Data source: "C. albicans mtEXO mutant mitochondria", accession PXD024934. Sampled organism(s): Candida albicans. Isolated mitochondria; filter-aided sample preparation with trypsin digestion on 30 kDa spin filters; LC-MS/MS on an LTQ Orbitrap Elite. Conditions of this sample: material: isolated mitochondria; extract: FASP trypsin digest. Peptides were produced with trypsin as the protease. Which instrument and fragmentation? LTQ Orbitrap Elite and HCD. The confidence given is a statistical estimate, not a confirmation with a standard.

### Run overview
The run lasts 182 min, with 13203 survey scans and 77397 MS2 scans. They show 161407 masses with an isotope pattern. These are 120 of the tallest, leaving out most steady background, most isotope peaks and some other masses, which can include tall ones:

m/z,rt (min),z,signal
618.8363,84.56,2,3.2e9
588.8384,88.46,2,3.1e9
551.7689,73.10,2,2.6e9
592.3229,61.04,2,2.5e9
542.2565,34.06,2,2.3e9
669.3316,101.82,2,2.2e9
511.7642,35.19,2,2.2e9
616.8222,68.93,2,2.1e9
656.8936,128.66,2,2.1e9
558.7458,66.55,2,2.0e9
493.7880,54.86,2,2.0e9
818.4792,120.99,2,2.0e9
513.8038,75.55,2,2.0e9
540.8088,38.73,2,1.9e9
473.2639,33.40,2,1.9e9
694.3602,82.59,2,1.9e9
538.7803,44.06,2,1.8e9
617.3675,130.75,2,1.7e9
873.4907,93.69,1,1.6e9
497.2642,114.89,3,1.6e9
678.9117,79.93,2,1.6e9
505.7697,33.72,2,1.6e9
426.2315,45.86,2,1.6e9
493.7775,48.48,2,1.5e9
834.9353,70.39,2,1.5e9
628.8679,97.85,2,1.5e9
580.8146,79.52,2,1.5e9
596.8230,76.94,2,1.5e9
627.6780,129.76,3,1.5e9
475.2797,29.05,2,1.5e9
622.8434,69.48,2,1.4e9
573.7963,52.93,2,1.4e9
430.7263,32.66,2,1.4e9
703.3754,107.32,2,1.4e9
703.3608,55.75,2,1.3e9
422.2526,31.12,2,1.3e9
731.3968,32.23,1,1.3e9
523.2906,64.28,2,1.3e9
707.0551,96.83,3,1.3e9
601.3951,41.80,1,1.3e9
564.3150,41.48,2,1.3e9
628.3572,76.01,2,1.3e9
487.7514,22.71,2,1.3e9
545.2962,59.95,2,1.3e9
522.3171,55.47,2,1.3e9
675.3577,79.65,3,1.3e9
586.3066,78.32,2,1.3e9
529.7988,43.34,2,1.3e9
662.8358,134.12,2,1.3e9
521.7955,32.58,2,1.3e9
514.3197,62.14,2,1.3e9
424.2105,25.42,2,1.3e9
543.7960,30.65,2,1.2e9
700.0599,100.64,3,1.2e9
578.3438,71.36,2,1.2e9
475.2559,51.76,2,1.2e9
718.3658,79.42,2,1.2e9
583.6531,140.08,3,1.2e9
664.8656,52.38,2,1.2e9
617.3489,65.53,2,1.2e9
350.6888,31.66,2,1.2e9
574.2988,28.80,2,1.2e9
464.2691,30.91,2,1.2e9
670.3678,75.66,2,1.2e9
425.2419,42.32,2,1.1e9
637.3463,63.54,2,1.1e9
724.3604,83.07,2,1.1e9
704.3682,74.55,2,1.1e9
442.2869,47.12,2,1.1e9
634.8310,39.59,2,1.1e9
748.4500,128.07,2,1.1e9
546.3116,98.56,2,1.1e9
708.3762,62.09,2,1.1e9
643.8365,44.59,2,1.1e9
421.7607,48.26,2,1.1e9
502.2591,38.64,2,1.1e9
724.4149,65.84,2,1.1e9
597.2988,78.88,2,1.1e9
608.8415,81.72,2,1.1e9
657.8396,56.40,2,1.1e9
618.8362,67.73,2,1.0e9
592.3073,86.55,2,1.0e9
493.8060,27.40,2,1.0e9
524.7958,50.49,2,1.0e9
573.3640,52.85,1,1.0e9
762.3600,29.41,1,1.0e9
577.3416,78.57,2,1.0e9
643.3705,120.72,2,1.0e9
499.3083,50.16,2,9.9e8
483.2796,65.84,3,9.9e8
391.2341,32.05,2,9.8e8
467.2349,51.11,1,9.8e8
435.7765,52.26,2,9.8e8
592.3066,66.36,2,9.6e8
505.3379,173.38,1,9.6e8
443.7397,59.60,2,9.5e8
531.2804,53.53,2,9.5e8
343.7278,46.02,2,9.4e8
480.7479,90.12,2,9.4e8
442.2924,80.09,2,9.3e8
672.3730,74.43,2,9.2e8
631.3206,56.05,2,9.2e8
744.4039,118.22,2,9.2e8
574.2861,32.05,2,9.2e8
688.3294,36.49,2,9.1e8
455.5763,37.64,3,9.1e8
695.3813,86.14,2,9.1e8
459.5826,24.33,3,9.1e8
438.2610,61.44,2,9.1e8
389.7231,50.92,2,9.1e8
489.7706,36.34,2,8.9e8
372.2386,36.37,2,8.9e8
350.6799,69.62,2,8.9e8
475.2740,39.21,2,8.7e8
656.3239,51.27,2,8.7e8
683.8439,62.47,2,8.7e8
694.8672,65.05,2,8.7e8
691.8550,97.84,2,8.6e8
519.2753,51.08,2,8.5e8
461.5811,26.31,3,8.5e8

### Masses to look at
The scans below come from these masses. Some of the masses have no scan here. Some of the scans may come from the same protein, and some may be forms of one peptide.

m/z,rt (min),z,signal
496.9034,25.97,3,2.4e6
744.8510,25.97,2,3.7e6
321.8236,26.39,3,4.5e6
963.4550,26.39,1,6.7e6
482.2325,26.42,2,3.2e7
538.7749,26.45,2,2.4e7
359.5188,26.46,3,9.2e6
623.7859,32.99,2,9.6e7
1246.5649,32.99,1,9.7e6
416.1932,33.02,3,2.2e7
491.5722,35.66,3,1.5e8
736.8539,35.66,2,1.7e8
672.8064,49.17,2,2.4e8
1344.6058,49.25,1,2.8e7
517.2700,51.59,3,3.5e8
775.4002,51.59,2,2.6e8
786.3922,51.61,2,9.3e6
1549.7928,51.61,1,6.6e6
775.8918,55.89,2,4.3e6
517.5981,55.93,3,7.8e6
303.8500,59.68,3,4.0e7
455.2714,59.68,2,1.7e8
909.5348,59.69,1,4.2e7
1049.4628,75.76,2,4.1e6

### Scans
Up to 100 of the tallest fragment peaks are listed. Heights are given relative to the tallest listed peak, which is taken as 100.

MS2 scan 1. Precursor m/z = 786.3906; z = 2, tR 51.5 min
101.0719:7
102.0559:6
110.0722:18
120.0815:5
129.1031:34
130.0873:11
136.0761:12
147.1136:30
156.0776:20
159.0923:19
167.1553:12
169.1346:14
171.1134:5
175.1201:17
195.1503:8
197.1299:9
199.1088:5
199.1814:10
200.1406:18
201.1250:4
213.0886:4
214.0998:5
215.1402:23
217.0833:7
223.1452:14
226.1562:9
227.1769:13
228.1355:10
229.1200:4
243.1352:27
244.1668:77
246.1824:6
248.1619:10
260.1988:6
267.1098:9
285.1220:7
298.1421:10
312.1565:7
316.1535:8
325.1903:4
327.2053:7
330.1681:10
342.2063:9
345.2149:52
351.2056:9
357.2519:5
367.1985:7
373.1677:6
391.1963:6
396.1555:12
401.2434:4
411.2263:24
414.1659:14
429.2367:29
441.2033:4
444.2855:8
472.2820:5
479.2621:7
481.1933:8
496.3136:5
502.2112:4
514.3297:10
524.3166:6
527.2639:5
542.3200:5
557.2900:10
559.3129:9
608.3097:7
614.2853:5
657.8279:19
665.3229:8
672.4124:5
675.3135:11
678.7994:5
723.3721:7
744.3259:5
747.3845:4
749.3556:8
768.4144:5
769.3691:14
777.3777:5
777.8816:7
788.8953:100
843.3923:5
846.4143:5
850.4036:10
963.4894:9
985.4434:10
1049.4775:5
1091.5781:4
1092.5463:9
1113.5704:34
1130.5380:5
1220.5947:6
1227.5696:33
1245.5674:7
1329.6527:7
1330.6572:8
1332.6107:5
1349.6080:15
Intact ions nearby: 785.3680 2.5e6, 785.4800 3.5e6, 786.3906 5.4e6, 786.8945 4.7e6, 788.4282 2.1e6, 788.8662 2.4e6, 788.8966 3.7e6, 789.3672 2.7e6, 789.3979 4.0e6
Match: LESEPGILNHDPTK plus a sodium ion in place of a proton (+21.982 Da), site not determined (very likely)
From: Glycine cleavage system H protein (GCV3, Q5AKX1)
Peak identities:
102.0559: imm(E)
110.0722: imm(H)
129.1031: y1-H2O
130.0873: y1-NH3
147.1136: y1
215.1402: a2
243.1352: b2
248.1619: y2
312.1565: b3-H2O
327.2053: y3-H2O
330.1681: b3
345.2149: y3
441.2033: b4-H2O
557.2900: y10^2
614.2853: b11^2
665.3229: y12^2
777.8816: precursor-NH3^2
846.4143: y7
1113.5704: y10
1227.5696: b11
1329.6527: y12
1330.6572: y12 13C

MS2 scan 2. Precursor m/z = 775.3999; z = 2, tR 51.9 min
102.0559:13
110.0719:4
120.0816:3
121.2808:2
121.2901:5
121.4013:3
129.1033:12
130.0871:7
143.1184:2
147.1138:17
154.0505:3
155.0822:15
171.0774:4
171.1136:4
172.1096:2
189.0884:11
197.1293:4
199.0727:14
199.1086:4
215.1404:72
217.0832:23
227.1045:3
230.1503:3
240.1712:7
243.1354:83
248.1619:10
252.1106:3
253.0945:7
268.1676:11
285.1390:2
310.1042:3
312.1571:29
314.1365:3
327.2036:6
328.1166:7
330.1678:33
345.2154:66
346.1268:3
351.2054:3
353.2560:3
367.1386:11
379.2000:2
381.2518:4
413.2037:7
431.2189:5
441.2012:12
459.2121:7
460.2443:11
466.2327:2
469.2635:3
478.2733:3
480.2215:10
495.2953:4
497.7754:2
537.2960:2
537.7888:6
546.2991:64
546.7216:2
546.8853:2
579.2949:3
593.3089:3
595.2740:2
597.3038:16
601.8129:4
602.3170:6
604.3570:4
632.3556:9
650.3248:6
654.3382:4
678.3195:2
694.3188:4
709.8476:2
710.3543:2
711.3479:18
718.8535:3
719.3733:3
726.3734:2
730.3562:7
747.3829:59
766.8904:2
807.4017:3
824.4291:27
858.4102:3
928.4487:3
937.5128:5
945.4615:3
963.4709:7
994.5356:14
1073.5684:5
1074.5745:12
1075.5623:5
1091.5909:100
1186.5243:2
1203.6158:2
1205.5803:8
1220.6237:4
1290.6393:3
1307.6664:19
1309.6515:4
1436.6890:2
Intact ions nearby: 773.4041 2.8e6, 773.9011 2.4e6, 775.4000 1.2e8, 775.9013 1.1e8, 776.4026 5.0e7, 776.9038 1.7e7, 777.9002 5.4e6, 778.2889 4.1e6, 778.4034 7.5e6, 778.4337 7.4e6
Relative to scan 1, the neutral mass is about 21.98 Da lighter. Shared peaks include that scan's b2, b3, y1, y2 and y3. Moved by the same mass, divided by the ion's charge: scan 1's b11 to 1205.5803, y7 to 824.4291, y10 to 1091.5909, y10^2 to 546.2991, y12 to 1307.6664.
Match: LESEPGILNHDPTK (near certain)
From: Glycine cleavage system H protein (GCV3, Q5AKX1)
Peak identities:
102.0559: imm(E)
110.0719: imm(H)
129.1033: y1-H2O
130.0871: y1-NH3
143.1184: int. GI-CO
147.1138: y1
155.0822: int. PG
171.1136: int. GI
189.0884: int. ES-CO
199.0727: int. ES-H2O
199.1086: int. PT
215.1404: a2
217.0832: int. ES
227.1045: int. EP
230.1503: y2-H2O
243.1354: b2
248.1619: y2
252.1106: int. NH
253.0945: int. HD
268.1676: int. PGI
312.1571: b3-H2O
314.1365: int. SEP
327.2036: y3-H2O
328.1166: int. ESE-H2O
330.1678: b3
345.2154: y3
346.1268: int. ESE
367.1386: int. NHD
381.2518: int. PGIL
431.2189: a4
441.2012: b4-H2O
459.2121: b4
460.2443: y4
469.2635: y8^2
480.2215: int. LNHD
495.2953: int. PGILN
497.7754: y9^2
537.2960: y10-H2O^2
537.7888: y10-NH3^2
546.2991: y10^2
579.2949: y5-H2O
595.2740: b6-H2O
597.3038: y5
601.8129: y11-H2O^2
602.3170: y11-H2O^2 13C
632.3556: int. PGILNH
654.3382: y12^2
694.3188: y6-NH3
709.8476: y13-H2O^2
710.3543: y13-NH3^2
711.3479: y6
718.8535: y13^2
726.3734: b7
766.8904: precursor-NH3^2
807.4017: y7-NH3
824.4291: y7
937.5128: y8
994.5356: y9
1073.5684: y10-H2O
1074.5745: y10-NH3
1091.5909: y10
1203.6158: y11-NH3
1205.5803: b11
1220.6237: y11
1290.6393: y12-NH3
1307.6664: y12

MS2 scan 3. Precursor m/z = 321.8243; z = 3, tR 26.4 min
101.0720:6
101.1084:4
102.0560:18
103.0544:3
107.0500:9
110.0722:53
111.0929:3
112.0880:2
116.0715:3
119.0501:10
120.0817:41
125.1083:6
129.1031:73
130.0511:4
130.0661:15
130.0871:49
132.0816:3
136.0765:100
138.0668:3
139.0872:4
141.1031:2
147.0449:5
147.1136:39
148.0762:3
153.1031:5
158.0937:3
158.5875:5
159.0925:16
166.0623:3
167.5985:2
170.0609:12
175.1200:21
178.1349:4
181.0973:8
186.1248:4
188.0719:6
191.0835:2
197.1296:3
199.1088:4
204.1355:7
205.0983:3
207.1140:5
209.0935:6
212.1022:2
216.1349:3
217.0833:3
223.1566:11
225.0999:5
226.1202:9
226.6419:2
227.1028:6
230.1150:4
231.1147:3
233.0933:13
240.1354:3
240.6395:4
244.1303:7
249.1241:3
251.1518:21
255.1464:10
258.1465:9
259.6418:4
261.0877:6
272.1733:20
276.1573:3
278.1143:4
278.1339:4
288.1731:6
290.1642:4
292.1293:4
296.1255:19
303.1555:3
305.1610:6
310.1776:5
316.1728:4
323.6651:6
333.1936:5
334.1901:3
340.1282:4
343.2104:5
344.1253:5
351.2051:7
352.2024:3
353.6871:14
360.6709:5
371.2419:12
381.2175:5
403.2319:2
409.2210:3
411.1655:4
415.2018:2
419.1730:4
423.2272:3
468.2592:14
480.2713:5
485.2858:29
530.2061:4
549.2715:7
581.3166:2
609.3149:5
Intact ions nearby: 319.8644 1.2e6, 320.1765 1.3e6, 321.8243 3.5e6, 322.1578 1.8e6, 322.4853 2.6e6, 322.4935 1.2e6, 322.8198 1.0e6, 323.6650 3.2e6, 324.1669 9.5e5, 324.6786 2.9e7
Match: DKDSHAYK (near certain)
From: Glycine cleavage system H protein (GCV3, Q5AKX1)
Peak identities:
101.1084: imm(K)
110.0722: imm(H)
129.1031: y1-H2O
130.0871: y1-NH3
136.0765: imm(Y)
147.1136: y1
216.1349: a2
226.1202: b2-H2O
227.1028: b2-NH3
244.1303: b2
259.6418: y4^2
292.1293: b5^2
303.1555: y5^2
310.1776: y2
340.1282: int. DSH
360.6709: y6^2
381.2175: y3
411.1655: int. DSHA

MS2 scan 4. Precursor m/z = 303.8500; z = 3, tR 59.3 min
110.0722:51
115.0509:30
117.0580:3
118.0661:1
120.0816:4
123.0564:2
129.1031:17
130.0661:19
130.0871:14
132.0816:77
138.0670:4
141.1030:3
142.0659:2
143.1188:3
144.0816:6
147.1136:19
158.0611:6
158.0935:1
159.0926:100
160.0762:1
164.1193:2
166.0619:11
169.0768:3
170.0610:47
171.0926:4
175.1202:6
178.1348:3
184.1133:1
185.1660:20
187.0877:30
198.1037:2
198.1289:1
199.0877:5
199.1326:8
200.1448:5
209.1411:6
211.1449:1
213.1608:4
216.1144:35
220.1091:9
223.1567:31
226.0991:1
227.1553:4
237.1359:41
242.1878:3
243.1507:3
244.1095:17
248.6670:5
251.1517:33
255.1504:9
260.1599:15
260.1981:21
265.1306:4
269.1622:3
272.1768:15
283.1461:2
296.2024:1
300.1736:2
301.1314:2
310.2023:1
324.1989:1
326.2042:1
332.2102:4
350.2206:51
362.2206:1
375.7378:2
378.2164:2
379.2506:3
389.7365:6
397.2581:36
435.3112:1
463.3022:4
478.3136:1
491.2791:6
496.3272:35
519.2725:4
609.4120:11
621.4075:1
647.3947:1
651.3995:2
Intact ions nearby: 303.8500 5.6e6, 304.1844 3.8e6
Match: GGWIVHIK (near certain)
From: Glycine cleavage system H protein (GCV3, Q5AKX1)
Peak identities:
110.0722: imm(H)
115.0509: b2
129.1031: y1-H2O
130.0871: y1-NH3
147.1136: y1
159.0926: imm(W)
199.1326: y3^2
242.1878: y2-H2O
248.6670: y4^2
260.1981: y2
301.1314: b3
350.2206: int. IVH
379.2506: y3-H2O
389.7365: y6-NH3^2
397.2581: y3
463.3022: int. IVHI
478.3136: y4-H2O
496.3272: y4
609.4120: y5

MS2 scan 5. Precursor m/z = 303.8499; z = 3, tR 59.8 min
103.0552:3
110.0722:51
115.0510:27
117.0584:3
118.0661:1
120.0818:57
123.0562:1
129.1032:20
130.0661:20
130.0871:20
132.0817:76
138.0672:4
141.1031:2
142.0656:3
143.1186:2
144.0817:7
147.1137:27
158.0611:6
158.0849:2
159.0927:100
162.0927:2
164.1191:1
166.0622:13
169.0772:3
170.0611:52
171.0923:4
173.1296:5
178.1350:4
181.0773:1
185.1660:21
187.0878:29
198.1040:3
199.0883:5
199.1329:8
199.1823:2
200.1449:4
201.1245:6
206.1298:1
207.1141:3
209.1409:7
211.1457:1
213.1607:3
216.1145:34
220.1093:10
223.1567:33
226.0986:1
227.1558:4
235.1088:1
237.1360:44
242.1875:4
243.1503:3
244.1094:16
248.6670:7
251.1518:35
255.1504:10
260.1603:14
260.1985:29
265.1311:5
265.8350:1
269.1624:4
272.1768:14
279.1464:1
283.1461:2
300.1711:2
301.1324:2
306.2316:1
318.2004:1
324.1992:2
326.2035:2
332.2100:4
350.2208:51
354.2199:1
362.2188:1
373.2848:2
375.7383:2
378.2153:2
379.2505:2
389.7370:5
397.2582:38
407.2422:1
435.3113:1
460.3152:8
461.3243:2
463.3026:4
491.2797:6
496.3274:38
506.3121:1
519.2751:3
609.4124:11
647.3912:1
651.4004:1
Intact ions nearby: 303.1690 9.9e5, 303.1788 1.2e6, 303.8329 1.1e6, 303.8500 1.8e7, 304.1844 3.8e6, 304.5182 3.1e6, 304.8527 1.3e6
Same precursor as scan 4. Shared peaks include that scan's b3, y1, y2, y3, y3^2, y4, y4^2 and y5.
Match: GGWIVHIK (near certain)
From: Glycine cleavage system H protein (GCV3, Q5AKX1)
Peak identities:
110.0722: imm(H)
115.0510: b2
129.1032: y1-H2O
130.0871: y1-NH3
147.1137: y1
159.0927: imm(W)
199.1329: y3^2
242.1875: y2-H2O
248.6670: y4^2
260.1985: y2
265.8350: y6^3
301.1324: b3
350.2208: int. IVH
379.2505: y3-H2O
389.7370: y6-NH3^2
397.2582: y3
463.3026: int. IVHI
496.3274: y4
609.4124: y5

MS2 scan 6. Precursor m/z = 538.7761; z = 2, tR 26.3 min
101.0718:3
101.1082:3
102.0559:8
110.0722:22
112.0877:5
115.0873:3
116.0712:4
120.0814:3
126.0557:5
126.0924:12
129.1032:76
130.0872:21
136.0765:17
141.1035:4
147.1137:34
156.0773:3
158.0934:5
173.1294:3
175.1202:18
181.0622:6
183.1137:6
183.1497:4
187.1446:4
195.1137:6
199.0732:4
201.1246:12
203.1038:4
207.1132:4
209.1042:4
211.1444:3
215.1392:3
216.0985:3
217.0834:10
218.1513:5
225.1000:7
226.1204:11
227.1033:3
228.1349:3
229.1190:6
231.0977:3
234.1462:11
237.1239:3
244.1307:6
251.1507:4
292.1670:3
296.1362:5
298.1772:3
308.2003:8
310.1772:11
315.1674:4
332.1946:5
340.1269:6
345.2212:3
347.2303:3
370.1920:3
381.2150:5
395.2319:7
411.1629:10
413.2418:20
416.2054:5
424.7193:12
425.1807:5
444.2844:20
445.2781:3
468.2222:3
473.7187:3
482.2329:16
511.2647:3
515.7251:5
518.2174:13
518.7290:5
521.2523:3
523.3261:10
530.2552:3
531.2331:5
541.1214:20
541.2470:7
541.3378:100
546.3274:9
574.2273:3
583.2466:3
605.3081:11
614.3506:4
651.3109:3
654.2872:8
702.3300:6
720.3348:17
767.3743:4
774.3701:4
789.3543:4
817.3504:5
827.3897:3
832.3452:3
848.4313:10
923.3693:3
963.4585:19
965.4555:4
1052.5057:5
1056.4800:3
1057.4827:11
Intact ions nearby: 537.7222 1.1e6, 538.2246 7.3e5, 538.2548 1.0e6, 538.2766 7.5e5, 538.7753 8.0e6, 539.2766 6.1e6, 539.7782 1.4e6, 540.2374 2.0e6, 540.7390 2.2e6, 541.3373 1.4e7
Compared with scan 3, the neutral mass is about 113.09 Da heavier. Shared peaks include that scan's y1, y2 and y3.
Match: IDKDSHAYK (near certain)
From: Glycine cleavage system H protein (GCV3, Q5AKX1)
Peak identities:
101.1082: imm(K)
110.0722: imm(H)
129.1032: y1-H2O
130.0872: y1-NH3
136.0765: imm(Y)
147.1137: y1
201.1246: a2
229.1190: b2
292.1670: y2-H2O
296.1362: int. SHA
310.1772: y2
340.1269: int. DSH
381.2150: y3
411.1629: int. DSHA
416.2054: y7-NH3^2
424.7193: y7^2
468.2222: int. KDSH
473.7187: y8-NH3^2
482.2329: y8^2
605.3081: y5
702.3300: y6-H2O
720.3348: y6
767.3743: b7
848.4313: y7
963.4585: y8

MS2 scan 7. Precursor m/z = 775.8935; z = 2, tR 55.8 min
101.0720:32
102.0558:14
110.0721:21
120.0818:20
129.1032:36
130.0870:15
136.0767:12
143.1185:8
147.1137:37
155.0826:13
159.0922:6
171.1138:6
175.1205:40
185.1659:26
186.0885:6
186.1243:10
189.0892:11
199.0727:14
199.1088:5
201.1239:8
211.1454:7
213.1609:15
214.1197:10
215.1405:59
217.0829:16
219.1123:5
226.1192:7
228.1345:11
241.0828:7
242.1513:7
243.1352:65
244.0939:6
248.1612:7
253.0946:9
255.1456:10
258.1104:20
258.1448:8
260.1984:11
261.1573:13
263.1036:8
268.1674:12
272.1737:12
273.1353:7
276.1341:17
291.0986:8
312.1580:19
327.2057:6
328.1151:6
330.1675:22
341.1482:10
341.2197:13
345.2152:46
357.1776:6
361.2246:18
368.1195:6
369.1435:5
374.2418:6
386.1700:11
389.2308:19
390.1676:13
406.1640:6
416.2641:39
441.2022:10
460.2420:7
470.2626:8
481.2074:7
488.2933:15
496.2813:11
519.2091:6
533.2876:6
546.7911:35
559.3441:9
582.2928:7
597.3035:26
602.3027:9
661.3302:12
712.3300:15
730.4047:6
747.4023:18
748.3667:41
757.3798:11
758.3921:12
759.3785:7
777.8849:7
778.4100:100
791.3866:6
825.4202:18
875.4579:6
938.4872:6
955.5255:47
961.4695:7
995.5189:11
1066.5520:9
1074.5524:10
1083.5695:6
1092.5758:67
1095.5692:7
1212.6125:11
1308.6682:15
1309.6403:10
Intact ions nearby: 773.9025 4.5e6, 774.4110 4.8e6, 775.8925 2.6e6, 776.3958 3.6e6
Relative to scan 2, the neutral mass is about 0.99 Da heavier. Shared peaks include that scan's b2, b3, y1, y2, y3, y4 and y5. Shifted by that mass, divided by the ion's charge: that scan's y6 to 712.3300, y7 to 825.4202, y9 to 995.5189, y10 to 1092.5758, y10^2 to 546.7911.
Match: LESEPGILN(+0.98)HDPTK (near certain)
From: Glycine cleavage system H protein (GCV3, Q5AKX1)
Peak identities:
102.0558: imm(E)
110.0721: imm(H)
129.1032: y1-H2O
130.0870: y1-NH3
147.1137: y1
215.1405: a2
243.1352: b2
248.1612: y2
268.1674: int. PGI
312.1580: b3-H2O
327.2057: y3-H2O
330.1675: b3
345.2152: y3
368.1195: int. N(+0.98)HD
441.2022: b4-H2O
460.2420: y4
481.2074: int. LN(+0.98)HD
496.2813: int. PGILN(+0.98)
546.7911: y10^2
597.3035: y5
602.3027: y11-H2O^2
712.3300: y6
825.4202: y7
995.5189: y9
1092.5758: y10

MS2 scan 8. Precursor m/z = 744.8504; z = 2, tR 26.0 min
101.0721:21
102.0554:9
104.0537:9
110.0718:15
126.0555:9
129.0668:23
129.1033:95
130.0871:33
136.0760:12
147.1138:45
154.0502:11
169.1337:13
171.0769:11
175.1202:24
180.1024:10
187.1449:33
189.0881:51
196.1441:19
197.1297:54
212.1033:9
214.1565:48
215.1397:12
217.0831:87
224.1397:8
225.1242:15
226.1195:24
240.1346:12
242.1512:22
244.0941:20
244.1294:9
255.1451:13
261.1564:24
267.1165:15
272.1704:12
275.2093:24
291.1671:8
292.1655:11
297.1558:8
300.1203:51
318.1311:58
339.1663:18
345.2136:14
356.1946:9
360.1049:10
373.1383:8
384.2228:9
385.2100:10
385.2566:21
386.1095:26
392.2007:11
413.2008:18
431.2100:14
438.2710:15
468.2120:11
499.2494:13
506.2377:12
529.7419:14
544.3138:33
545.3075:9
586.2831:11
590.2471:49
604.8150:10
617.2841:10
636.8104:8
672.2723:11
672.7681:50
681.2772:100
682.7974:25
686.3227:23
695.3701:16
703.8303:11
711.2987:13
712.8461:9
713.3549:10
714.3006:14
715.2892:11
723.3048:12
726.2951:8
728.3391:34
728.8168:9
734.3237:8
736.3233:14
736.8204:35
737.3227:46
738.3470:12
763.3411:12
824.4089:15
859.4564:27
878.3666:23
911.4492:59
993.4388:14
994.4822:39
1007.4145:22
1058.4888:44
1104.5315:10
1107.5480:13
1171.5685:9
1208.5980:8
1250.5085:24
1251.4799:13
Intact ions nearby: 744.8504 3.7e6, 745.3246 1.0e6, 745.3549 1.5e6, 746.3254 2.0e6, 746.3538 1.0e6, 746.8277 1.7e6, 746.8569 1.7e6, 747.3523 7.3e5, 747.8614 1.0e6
Match: SETLM(+15.99)SEEQYKK (near certain)
From: Glycine cleavage system H protein (GCV3, Q5AKX1)
Peak identities:
101.0721: imm(Q)
102.0554: imm(E)
104.0537: imm(M)
129.1033: y1-H2O
130.0871: y1-NH3
136.0760: imm(Y)
147.1138: y1
189.0881: a2
217.0831: b2
275.2093: y2
300.1203: b3-H2O
318.1311: b3
413.2008: b4-H2O
431.2100: b4
438.2710: y3
529.7419: y8^2
586.2831: y9^2
604.8150: y10-CH4SO^2
636.8104: y10^2
695.3701: y5
712.8461: precursor-CH4SO^2
736.3233: precursor-NH3^2
824.4089: y6
911.4492: y7
994.4822: y8-CH4SO
1058.4888: y8
1171.5685: y9

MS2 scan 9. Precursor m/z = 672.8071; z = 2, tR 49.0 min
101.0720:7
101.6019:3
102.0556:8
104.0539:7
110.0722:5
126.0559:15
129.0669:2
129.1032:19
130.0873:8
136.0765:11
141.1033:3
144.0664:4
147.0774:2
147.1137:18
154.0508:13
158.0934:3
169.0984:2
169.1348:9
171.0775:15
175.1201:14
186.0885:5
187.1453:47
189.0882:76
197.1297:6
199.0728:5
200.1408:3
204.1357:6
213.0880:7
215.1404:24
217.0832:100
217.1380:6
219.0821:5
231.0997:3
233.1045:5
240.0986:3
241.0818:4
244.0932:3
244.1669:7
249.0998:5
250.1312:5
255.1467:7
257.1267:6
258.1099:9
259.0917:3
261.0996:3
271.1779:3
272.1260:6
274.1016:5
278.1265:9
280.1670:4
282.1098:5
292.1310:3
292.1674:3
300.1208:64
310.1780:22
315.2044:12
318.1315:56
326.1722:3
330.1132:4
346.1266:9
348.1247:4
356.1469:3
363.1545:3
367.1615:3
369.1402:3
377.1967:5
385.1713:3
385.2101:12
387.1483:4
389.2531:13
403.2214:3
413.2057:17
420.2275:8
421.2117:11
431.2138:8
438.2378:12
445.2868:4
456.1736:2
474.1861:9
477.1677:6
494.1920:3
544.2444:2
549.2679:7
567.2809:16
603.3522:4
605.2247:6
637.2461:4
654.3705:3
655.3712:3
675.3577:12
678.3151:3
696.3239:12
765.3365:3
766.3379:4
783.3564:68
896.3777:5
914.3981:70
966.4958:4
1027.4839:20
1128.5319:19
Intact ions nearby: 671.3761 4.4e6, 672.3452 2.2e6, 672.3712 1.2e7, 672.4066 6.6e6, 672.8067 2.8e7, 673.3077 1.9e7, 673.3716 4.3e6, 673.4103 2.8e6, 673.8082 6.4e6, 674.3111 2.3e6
Relative to scan 8, this peptide measures about 144.09 Da lighter. Recurring here: that scan's b2, b3, b4 and y1. Moved by the same mass: scan 8's y8 to 914.3981 (y7 here), y9 to 1027.4839 (y8 here).
Match: SETLMSEEQYK (near certain)
From: Glycine cleavage system H protein (GCV3, Q5AKX1)
Peak identities:
101.0720: imm(Q)
102.0556: imm(E)
104.0539: imm(M)
129.1032: y1-H2O
130.0873: y1-NH3
136.0765: imm(Y)
147.1137: y1
187.1453: int. TL-CO
189.0882: a2
197.1297: int. TL-H2O
199.0728: b2-H2O
213.0880: int. ET-H2O
215.1404: int. TL
217.0832: b2
219.0821: int. MS
231.0997: int. ET
240.0986: int. EQ-H2O
241.0818: int. EE-H2O
258.1099: int. EQ
259.0917: int. EE
292.1310: int. QY
292.1674: y2-H2O
300.1208: b3-H2O
310.1780: y2
318.1315: b3
330.1132: int. MSE-H2O
346.1266: int. SEE
348.1247: int. MSE
403.2214: a4
413.2057: b4-H2O
420.2275: y3-H2O
421.2117: y3-NH3
431.2138: b4
438.2378: y3
474.1861: int. SEEQ
477.1677: int. MSEE
544.2444: b5-H2O
549.2679: y4-H2O
567.2809: y4
678.3151: y5-H2O
696.3239: y5
783.3564: y6
914.3981: y7
1027.4839: y8
1128.5319: y9

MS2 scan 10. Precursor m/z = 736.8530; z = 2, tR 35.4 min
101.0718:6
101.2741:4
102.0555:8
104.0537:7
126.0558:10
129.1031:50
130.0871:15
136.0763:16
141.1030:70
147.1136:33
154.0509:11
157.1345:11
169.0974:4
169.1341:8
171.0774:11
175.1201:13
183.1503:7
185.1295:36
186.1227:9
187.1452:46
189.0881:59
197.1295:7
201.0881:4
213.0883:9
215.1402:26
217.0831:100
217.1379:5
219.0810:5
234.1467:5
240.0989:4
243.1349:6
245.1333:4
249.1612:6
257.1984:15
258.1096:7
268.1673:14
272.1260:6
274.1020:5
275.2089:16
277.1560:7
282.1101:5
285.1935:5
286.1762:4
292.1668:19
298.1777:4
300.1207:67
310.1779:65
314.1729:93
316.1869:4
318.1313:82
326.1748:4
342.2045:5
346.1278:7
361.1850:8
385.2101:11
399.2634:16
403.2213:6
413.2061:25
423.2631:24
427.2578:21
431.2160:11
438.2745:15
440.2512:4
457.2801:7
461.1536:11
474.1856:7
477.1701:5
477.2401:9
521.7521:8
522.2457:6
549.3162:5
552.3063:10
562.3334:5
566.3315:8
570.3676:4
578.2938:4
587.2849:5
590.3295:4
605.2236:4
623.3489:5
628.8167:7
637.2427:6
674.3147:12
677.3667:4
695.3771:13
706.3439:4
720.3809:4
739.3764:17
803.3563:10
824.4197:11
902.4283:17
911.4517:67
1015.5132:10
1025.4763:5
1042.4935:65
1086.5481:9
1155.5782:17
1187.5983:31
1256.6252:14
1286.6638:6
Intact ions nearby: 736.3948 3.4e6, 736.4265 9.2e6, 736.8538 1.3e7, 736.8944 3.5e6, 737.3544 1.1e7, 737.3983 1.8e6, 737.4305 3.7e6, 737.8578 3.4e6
Compared with scan 8, this peptide measures about 15.99 Da lighter. Recurring here: that scan's b3, b4, y1, y2, y3, y5, y6 and y7. Moved by the same mass, divided by the ion's charge: that scan's y8 to 1042.4935, y8^2 to 521.7521, y9 to 1155.5782, y9^2 to 578.2938, y10^2 to 628.8167.
Match: SETLMSEEQYKK (near certain)
From: Glycine cleavage system H protein (GCV3, Q5AKX1)
Peak identities:
101.0718: imm(Q)
102.0555: imm(E)
104.0537: imm(M)
129.1031: y1-H2O
130.0871: y1-NH3
136.0763: imm(Y)
147.1136: y1
187.1452: int. TL-CO
189.0881: a2
197.1295: int. TL-H2O
215.1402: int. TL
217.0831: b2
217.1379: int. LM-CO
219.0810: int. MS
240.0989: int. EQ-H2O
245.1333: int. LM
257.1984: y2-H2O
258.1096: int. EQ
275.2089: y2
292.1668: int. YK
300.1207: b3-H2O
318.1313: b3
346.1278: int. SEE
403.2213: a4
413.2061: b4-H2O
431.2160: b4
438.2745: y3
474.1856: int. SEEQ
477.1701: int. MSEE
521.7521: y8^2
566.3315: y4
578.2938: y9^2
628.8167: y10^2
677.3667: y5-H2O
695.3771: y5
824.4197: y6
911.4517: y7
1042.4935: y8
1155.5782: y9
1256.6252: y10

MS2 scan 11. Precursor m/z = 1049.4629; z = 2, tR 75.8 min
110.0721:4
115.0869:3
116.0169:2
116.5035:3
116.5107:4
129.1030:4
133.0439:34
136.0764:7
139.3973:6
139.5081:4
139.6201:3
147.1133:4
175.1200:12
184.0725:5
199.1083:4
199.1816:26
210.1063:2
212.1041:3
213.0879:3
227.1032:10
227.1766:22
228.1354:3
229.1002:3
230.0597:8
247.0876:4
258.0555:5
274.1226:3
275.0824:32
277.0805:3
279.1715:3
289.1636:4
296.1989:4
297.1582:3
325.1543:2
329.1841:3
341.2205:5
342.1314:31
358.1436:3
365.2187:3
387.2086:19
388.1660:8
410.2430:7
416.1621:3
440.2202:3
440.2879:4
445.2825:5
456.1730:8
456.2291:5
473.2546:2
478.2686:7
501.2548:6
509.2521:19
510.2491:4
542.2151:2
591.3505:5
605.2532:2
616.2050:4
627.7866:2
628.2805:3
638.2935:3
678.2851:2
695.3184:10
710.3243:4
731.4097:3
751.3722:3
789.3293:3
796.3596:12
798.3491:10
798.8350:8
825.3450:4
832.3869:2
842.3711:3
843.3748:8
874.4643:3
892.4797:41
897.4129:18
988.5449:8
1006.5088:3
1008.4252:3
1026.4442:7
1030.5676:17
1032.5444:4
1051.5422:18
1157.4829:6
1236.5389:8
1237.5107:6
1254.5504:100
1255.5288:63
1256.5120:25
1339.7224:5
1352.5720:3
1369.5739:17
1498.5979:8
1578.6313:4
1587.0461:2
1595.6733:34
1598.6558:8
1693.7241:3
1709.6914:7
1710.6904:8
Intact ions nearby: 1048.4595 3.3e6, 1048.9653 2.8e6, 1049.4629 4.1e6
Match: unidentified

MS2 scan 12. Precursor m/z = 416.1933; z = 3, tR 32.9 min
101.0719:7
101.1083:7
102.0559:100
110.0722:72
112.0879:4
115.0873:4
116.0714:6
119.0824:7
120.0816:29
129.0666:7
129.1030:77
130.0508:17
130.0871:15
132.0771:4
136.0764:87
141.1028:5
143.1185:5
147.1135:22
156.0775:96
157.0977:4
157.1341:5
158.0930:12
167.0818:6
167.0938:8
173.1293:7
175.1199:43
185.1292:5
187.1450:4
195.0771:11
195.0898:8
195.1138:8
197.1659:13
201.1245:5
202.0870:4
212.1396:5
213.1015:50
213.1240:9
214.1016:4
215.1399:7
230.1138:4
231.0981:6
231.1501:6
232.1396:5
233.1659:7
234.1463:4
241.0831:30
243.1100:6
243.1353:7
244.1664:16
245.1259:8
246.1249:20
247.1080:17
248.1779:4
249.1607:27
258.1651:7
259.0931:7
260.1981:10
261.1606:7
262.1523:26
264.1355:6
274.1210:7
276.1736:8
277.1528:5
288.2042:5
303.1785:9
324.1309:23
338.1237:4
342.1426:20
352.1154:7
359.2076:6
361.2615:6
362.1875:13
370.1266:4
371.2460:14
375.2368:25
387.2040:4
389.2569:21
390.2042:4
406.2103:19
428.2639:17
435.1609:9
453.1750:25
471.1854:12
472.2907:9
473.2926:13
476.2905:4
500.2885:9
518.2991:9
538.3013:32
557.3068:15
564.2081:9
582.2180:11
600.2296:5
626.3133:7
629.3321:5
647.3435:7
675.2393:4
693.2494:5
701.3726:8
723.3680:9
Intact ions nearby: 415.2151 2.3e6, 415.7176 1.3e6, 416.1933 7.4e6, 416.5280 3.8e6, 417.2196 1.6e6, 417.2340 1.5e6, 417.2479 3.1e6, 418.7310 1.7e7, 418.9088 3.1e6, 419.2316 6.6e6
Match: KFLEEEEEGH (near certain)
From: Glycine cleavage system H protein (GCV3, Q5AKX1)
Peak identities:
101.1083: a1
102.0559: imm(E)
110.0722: imm(H)
120.0816: imm(F)
156.0775: y1
195.0898: y2-H2O
213.1015: y2
248.1779: a2
276.1736: b2
324.1309: y3-H2O
342.1426: y3
361.2615: a3
371.2460: b3-H2O
389.2569: b3
390.2042: int. FLE
453.1750: y4-H2O
471.1854: y4
500.2885: b4-H2O
518.2991: b4
582.2180: y5-H2O
600.2296: y5
629.3321: b5-H2O
647.3435: b5

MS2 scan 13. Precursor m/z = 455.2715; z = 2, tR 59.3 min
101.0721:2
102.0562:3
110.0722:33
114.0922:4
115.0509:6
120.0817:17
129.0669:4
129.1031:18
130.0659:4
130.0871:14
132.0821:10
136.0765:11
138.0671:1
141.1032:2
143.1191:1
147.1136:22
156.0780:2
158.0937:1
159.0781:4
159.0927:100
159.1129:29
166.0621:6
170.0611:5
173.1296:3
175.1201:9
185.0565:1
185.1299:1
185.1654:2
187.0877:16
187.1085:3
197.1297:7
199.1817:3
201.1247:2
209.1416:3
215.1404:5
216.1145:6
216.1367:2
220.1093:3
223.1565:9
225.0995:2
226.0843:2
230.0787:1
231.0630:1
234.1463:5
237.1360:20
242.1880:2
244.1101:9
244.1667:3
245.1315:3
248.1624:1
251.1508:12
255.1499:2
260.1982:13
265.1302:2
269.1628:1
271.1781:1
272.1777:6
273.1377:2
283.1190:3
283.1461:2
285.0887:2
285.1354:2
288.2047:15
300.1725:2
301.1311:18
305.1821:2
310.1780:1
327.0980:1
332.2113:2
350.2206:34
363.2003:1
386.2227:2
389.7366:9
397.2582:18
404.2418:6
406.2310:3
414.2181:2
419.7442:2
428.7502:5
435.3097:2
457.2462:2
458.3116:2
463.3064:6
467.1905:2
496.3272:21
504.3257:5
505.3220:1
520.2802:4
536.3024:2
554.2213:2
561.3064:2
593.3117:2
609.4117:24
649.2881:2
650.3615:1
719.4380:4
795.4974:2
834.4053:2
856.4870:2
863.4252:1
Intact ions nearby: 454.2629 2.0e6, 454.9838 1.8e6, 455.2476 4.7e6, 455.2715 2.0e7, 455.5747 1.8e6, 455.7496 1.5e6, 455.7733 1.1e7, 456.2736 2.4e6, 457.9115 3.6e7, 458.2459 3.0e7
Same neutral mass as scan 4, in a different charge state and at about the same time. Recurring here: scan 4's b2, b3, y1, y2, y3, y4 and y5.
Match: GGWIVHIK (near certain)
From: Glycine cleavage system H protein (GCV3, Q5AKX1)
Peak identities:
110.0722: imm(H)
115.0509: b2
129.1031: y1-H2O
130.0871: y1-NH3
147.1136: y1
159.0927: imm(W)
209.1416: int. VH-CO
216.1145: int. GW-CO
223.1565: int. HI-CO
237.1360: int. VH
242.1880: y2-H2O
244.1101: int. GW
251.1508: int. HI
260.1982: y2
272.1777: int. WI-CO
273.1377: a3
283.1190: b3-H2O
300.1725: int. WI
301.1311: b3
350.2206: int. IVH
386.2227: a4
389.7366: y6-NH3^2
397.2582: y3
414.2181: b4
463.3064: int. IVHI
496.3272: y4
536.3024: int. WIVH
609.4117: y5
795.4974: y6

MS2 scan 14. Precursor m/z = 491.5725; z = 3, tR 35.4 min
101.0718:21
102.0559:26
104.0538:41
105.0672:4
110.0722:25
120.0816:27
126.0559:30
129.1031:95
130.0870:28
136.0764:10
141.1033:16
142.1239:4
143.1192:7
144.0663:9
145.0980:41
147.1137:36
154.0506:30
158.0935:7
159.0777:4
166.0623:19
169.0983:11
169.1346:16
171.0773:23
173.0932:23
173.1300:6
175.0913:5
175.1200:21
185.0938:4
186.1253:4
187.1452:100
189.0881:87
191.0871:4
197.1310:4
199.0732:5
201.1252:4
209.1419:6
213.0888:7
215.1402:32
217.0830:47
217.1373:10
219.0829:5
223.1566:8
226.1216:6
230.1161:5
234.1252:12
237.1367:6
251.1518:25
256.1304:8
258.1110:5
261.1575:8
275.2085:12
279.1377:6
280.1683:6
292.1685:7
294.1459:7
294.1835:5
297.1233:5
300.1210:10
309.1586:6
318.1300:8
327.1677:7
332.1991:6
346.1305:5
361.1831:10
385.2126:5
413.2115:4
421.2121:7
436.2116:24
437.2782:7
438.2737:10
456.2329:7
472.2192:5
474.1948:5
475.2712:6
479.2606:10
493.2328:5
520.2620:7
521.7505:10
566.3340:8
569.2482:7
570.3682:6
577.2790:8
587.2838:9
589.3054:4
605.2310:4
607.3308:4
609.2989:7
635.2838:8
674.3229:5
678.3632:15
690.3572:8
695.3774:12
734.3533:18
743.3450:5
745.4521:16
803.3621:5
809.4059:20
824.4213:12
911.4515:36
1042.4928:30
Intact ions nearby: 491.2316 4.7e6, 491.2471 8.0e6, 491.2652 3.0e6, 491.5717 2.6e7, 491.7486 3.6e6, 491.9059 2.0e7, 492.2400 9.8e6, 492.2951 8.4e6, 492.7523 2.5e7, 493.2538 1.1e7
The same neutral mass as scan 10, at another charge and at about the same time. Recurring here: that scan's y2, y3, y4, y5, y6, y7, y8 and y8^2.
Match: SETLMSEEQYKK (near certain)
From: Glycine cleavage system H protein (GCV3, Q5AKX1)
Peak identities:
101.0718: imm(Q)
102.0559: imm(E)
104.0538: imm(M)
129.1031: y1-H2O
130.0870: y1-NH3
136.0764: imm(Y)
147.1137: y1
189.0881: a2
199.0732: b2-H2O
217.0830: b2
275.2085: y2
300.1210: b3-H2O
318.1300: b3
438.2737: y3
456.2329: y7^2
521.7505: y8^2
566.3340: y4
695.3774: y5
824.4213: y6
911.4515: y7
1042.4928: y8

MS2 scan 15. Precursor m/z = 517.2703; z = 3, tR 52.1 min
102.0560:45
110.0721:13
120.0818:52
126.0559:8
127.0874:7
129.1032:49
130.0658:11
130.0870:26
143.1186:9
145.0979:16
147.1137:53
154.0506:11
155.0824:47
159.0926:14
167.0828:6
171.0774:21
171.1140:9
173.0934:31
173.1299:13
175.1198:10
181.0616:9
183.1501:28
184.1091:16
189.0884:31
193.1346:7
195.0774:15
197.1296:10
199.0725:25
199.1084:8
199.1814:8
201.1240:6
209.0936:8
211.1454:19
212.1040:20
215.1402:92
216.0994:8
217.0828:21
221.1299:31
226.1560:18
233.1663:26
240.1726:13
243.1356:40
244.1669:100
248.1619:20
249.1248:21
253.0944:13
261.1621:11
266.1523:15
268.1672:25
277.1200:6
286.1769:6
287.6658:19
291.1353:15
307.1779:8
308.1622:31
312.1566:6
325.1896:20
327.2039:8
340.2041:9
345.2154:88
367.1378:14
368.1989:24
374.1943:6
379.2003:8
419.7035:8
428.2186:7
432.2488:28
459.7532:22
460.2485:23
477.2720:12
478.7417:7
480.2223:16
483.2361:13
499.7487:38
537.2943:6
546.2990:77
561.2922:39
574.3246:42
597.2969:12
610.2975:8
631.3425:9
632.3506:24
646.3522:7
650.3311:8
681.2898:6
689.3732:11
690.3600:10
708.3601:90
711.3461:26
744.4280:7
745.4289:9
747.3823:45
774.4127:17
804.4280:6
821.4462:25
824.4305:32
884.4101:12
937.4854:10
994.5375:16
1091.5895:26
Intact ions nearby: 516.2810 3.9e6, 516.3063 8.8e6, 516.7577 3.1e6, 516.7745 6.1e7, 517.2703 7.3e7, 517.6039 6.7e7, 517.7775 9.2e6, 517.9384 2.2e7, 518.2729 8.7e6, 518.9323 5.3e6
Same neutral mass as scan 2, at another charge and at about the same time. Recurring here: scan 2's y2, y3, y5, y6, y7, y9, y10 and y10^2.
Match: LESEPGILNHDPTK (near certain)
From: Glycine cleavage system H protein (GCV3, Q5AKX1)
Peak identities:
102.0560: imm(E)
110.0721: imm(H)
129.1032: y1-H2O
130.0870: y1-NH3
147.1137: y1
215.1402: a2
243.1356: b2
248.1619: y2
268.1672: int. PGI
312.1566: b3-H2O
327.2039: y3-H2O
345.2154: y3
367.1378: int. NHD
480.2223: int. LNHD
537.2943: y10-H2O^2
546.2990: y10^2
597.2969: y5
632.3506: int. PGILNH
708.3601: b7-H2O
711.3461: y6
821.4462: b8-H2O
824.4305: y7
994.5375: y9
1091.5895: y10

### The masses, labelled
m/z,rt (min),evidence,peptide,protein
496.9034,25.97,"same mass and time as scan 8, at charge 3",SETLM(+15.99)SEEQYKK,GCV3
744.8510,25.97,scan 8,SETLM(+15.99)SEEQYKK,GCV3
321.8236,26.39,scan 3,DKDSHAYK,GCV3
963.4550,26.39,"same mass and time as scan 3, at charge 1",DKDSHAYK,GCV3
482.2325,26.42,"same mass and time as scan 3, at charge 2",DKDSHAYK,GCV3
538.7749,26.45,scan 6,IDKDSHAYK,GCV3
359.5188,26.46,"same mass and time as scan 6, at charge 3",IDKDSHAYK,GCV3
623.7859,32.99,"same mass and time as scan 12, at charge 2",KFLEEEEEGH,GCV3
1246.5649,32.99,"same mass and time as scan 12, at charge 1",KFLEEEEEGH,GCV3
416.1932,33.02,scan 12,KFLEEEEEGH,GCV3
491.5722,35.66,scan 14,SETLMSEEQYKK,GCV3
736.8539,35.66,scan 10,SETLMSEEQYKK,GCV3
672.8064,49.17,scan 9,SETLMSEEQYK,GCV3
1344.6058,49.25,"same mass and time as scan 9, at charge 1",SETLMSEEQYK,GCV3
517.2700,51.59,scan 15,LESEPGILNHDPTK,GCV3
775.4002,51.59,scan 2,LESEPGILNHDPTK,GCV3
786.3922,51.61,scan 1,"LESEPGILNHDPTK and a sodium ion in place of a proton (+21.982 Da), position not fixed by the fragments",GCV3
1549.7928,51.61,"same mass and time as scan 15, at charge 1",LESEPGILNHDPTK,GCV3
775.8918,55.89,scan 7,LESEPGILN(+0.98)HDPTK,GCV3
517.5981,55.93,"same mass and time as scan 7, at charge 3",LESEPGILN(+0.98)HDPTK,GCV3
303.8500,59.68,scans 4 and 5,GGWIVHIK,GCV3
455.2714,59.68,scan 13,GGWIVHIK,GCV3
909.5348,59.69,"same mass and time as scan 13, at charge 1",GGWIVHIK,GCV3
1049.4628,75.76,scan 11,no label,-

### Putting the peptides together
- Scans 1, 2, 3, 4, 5, 6, 7, 8, 9, 10, 12, 13, 14 and 15: 7 peptides of Glycine cleavage system H protein (GCV3, Q5AKX1). These scans cover residues 31-39, 126-147 and 157-177 of its 177 residues.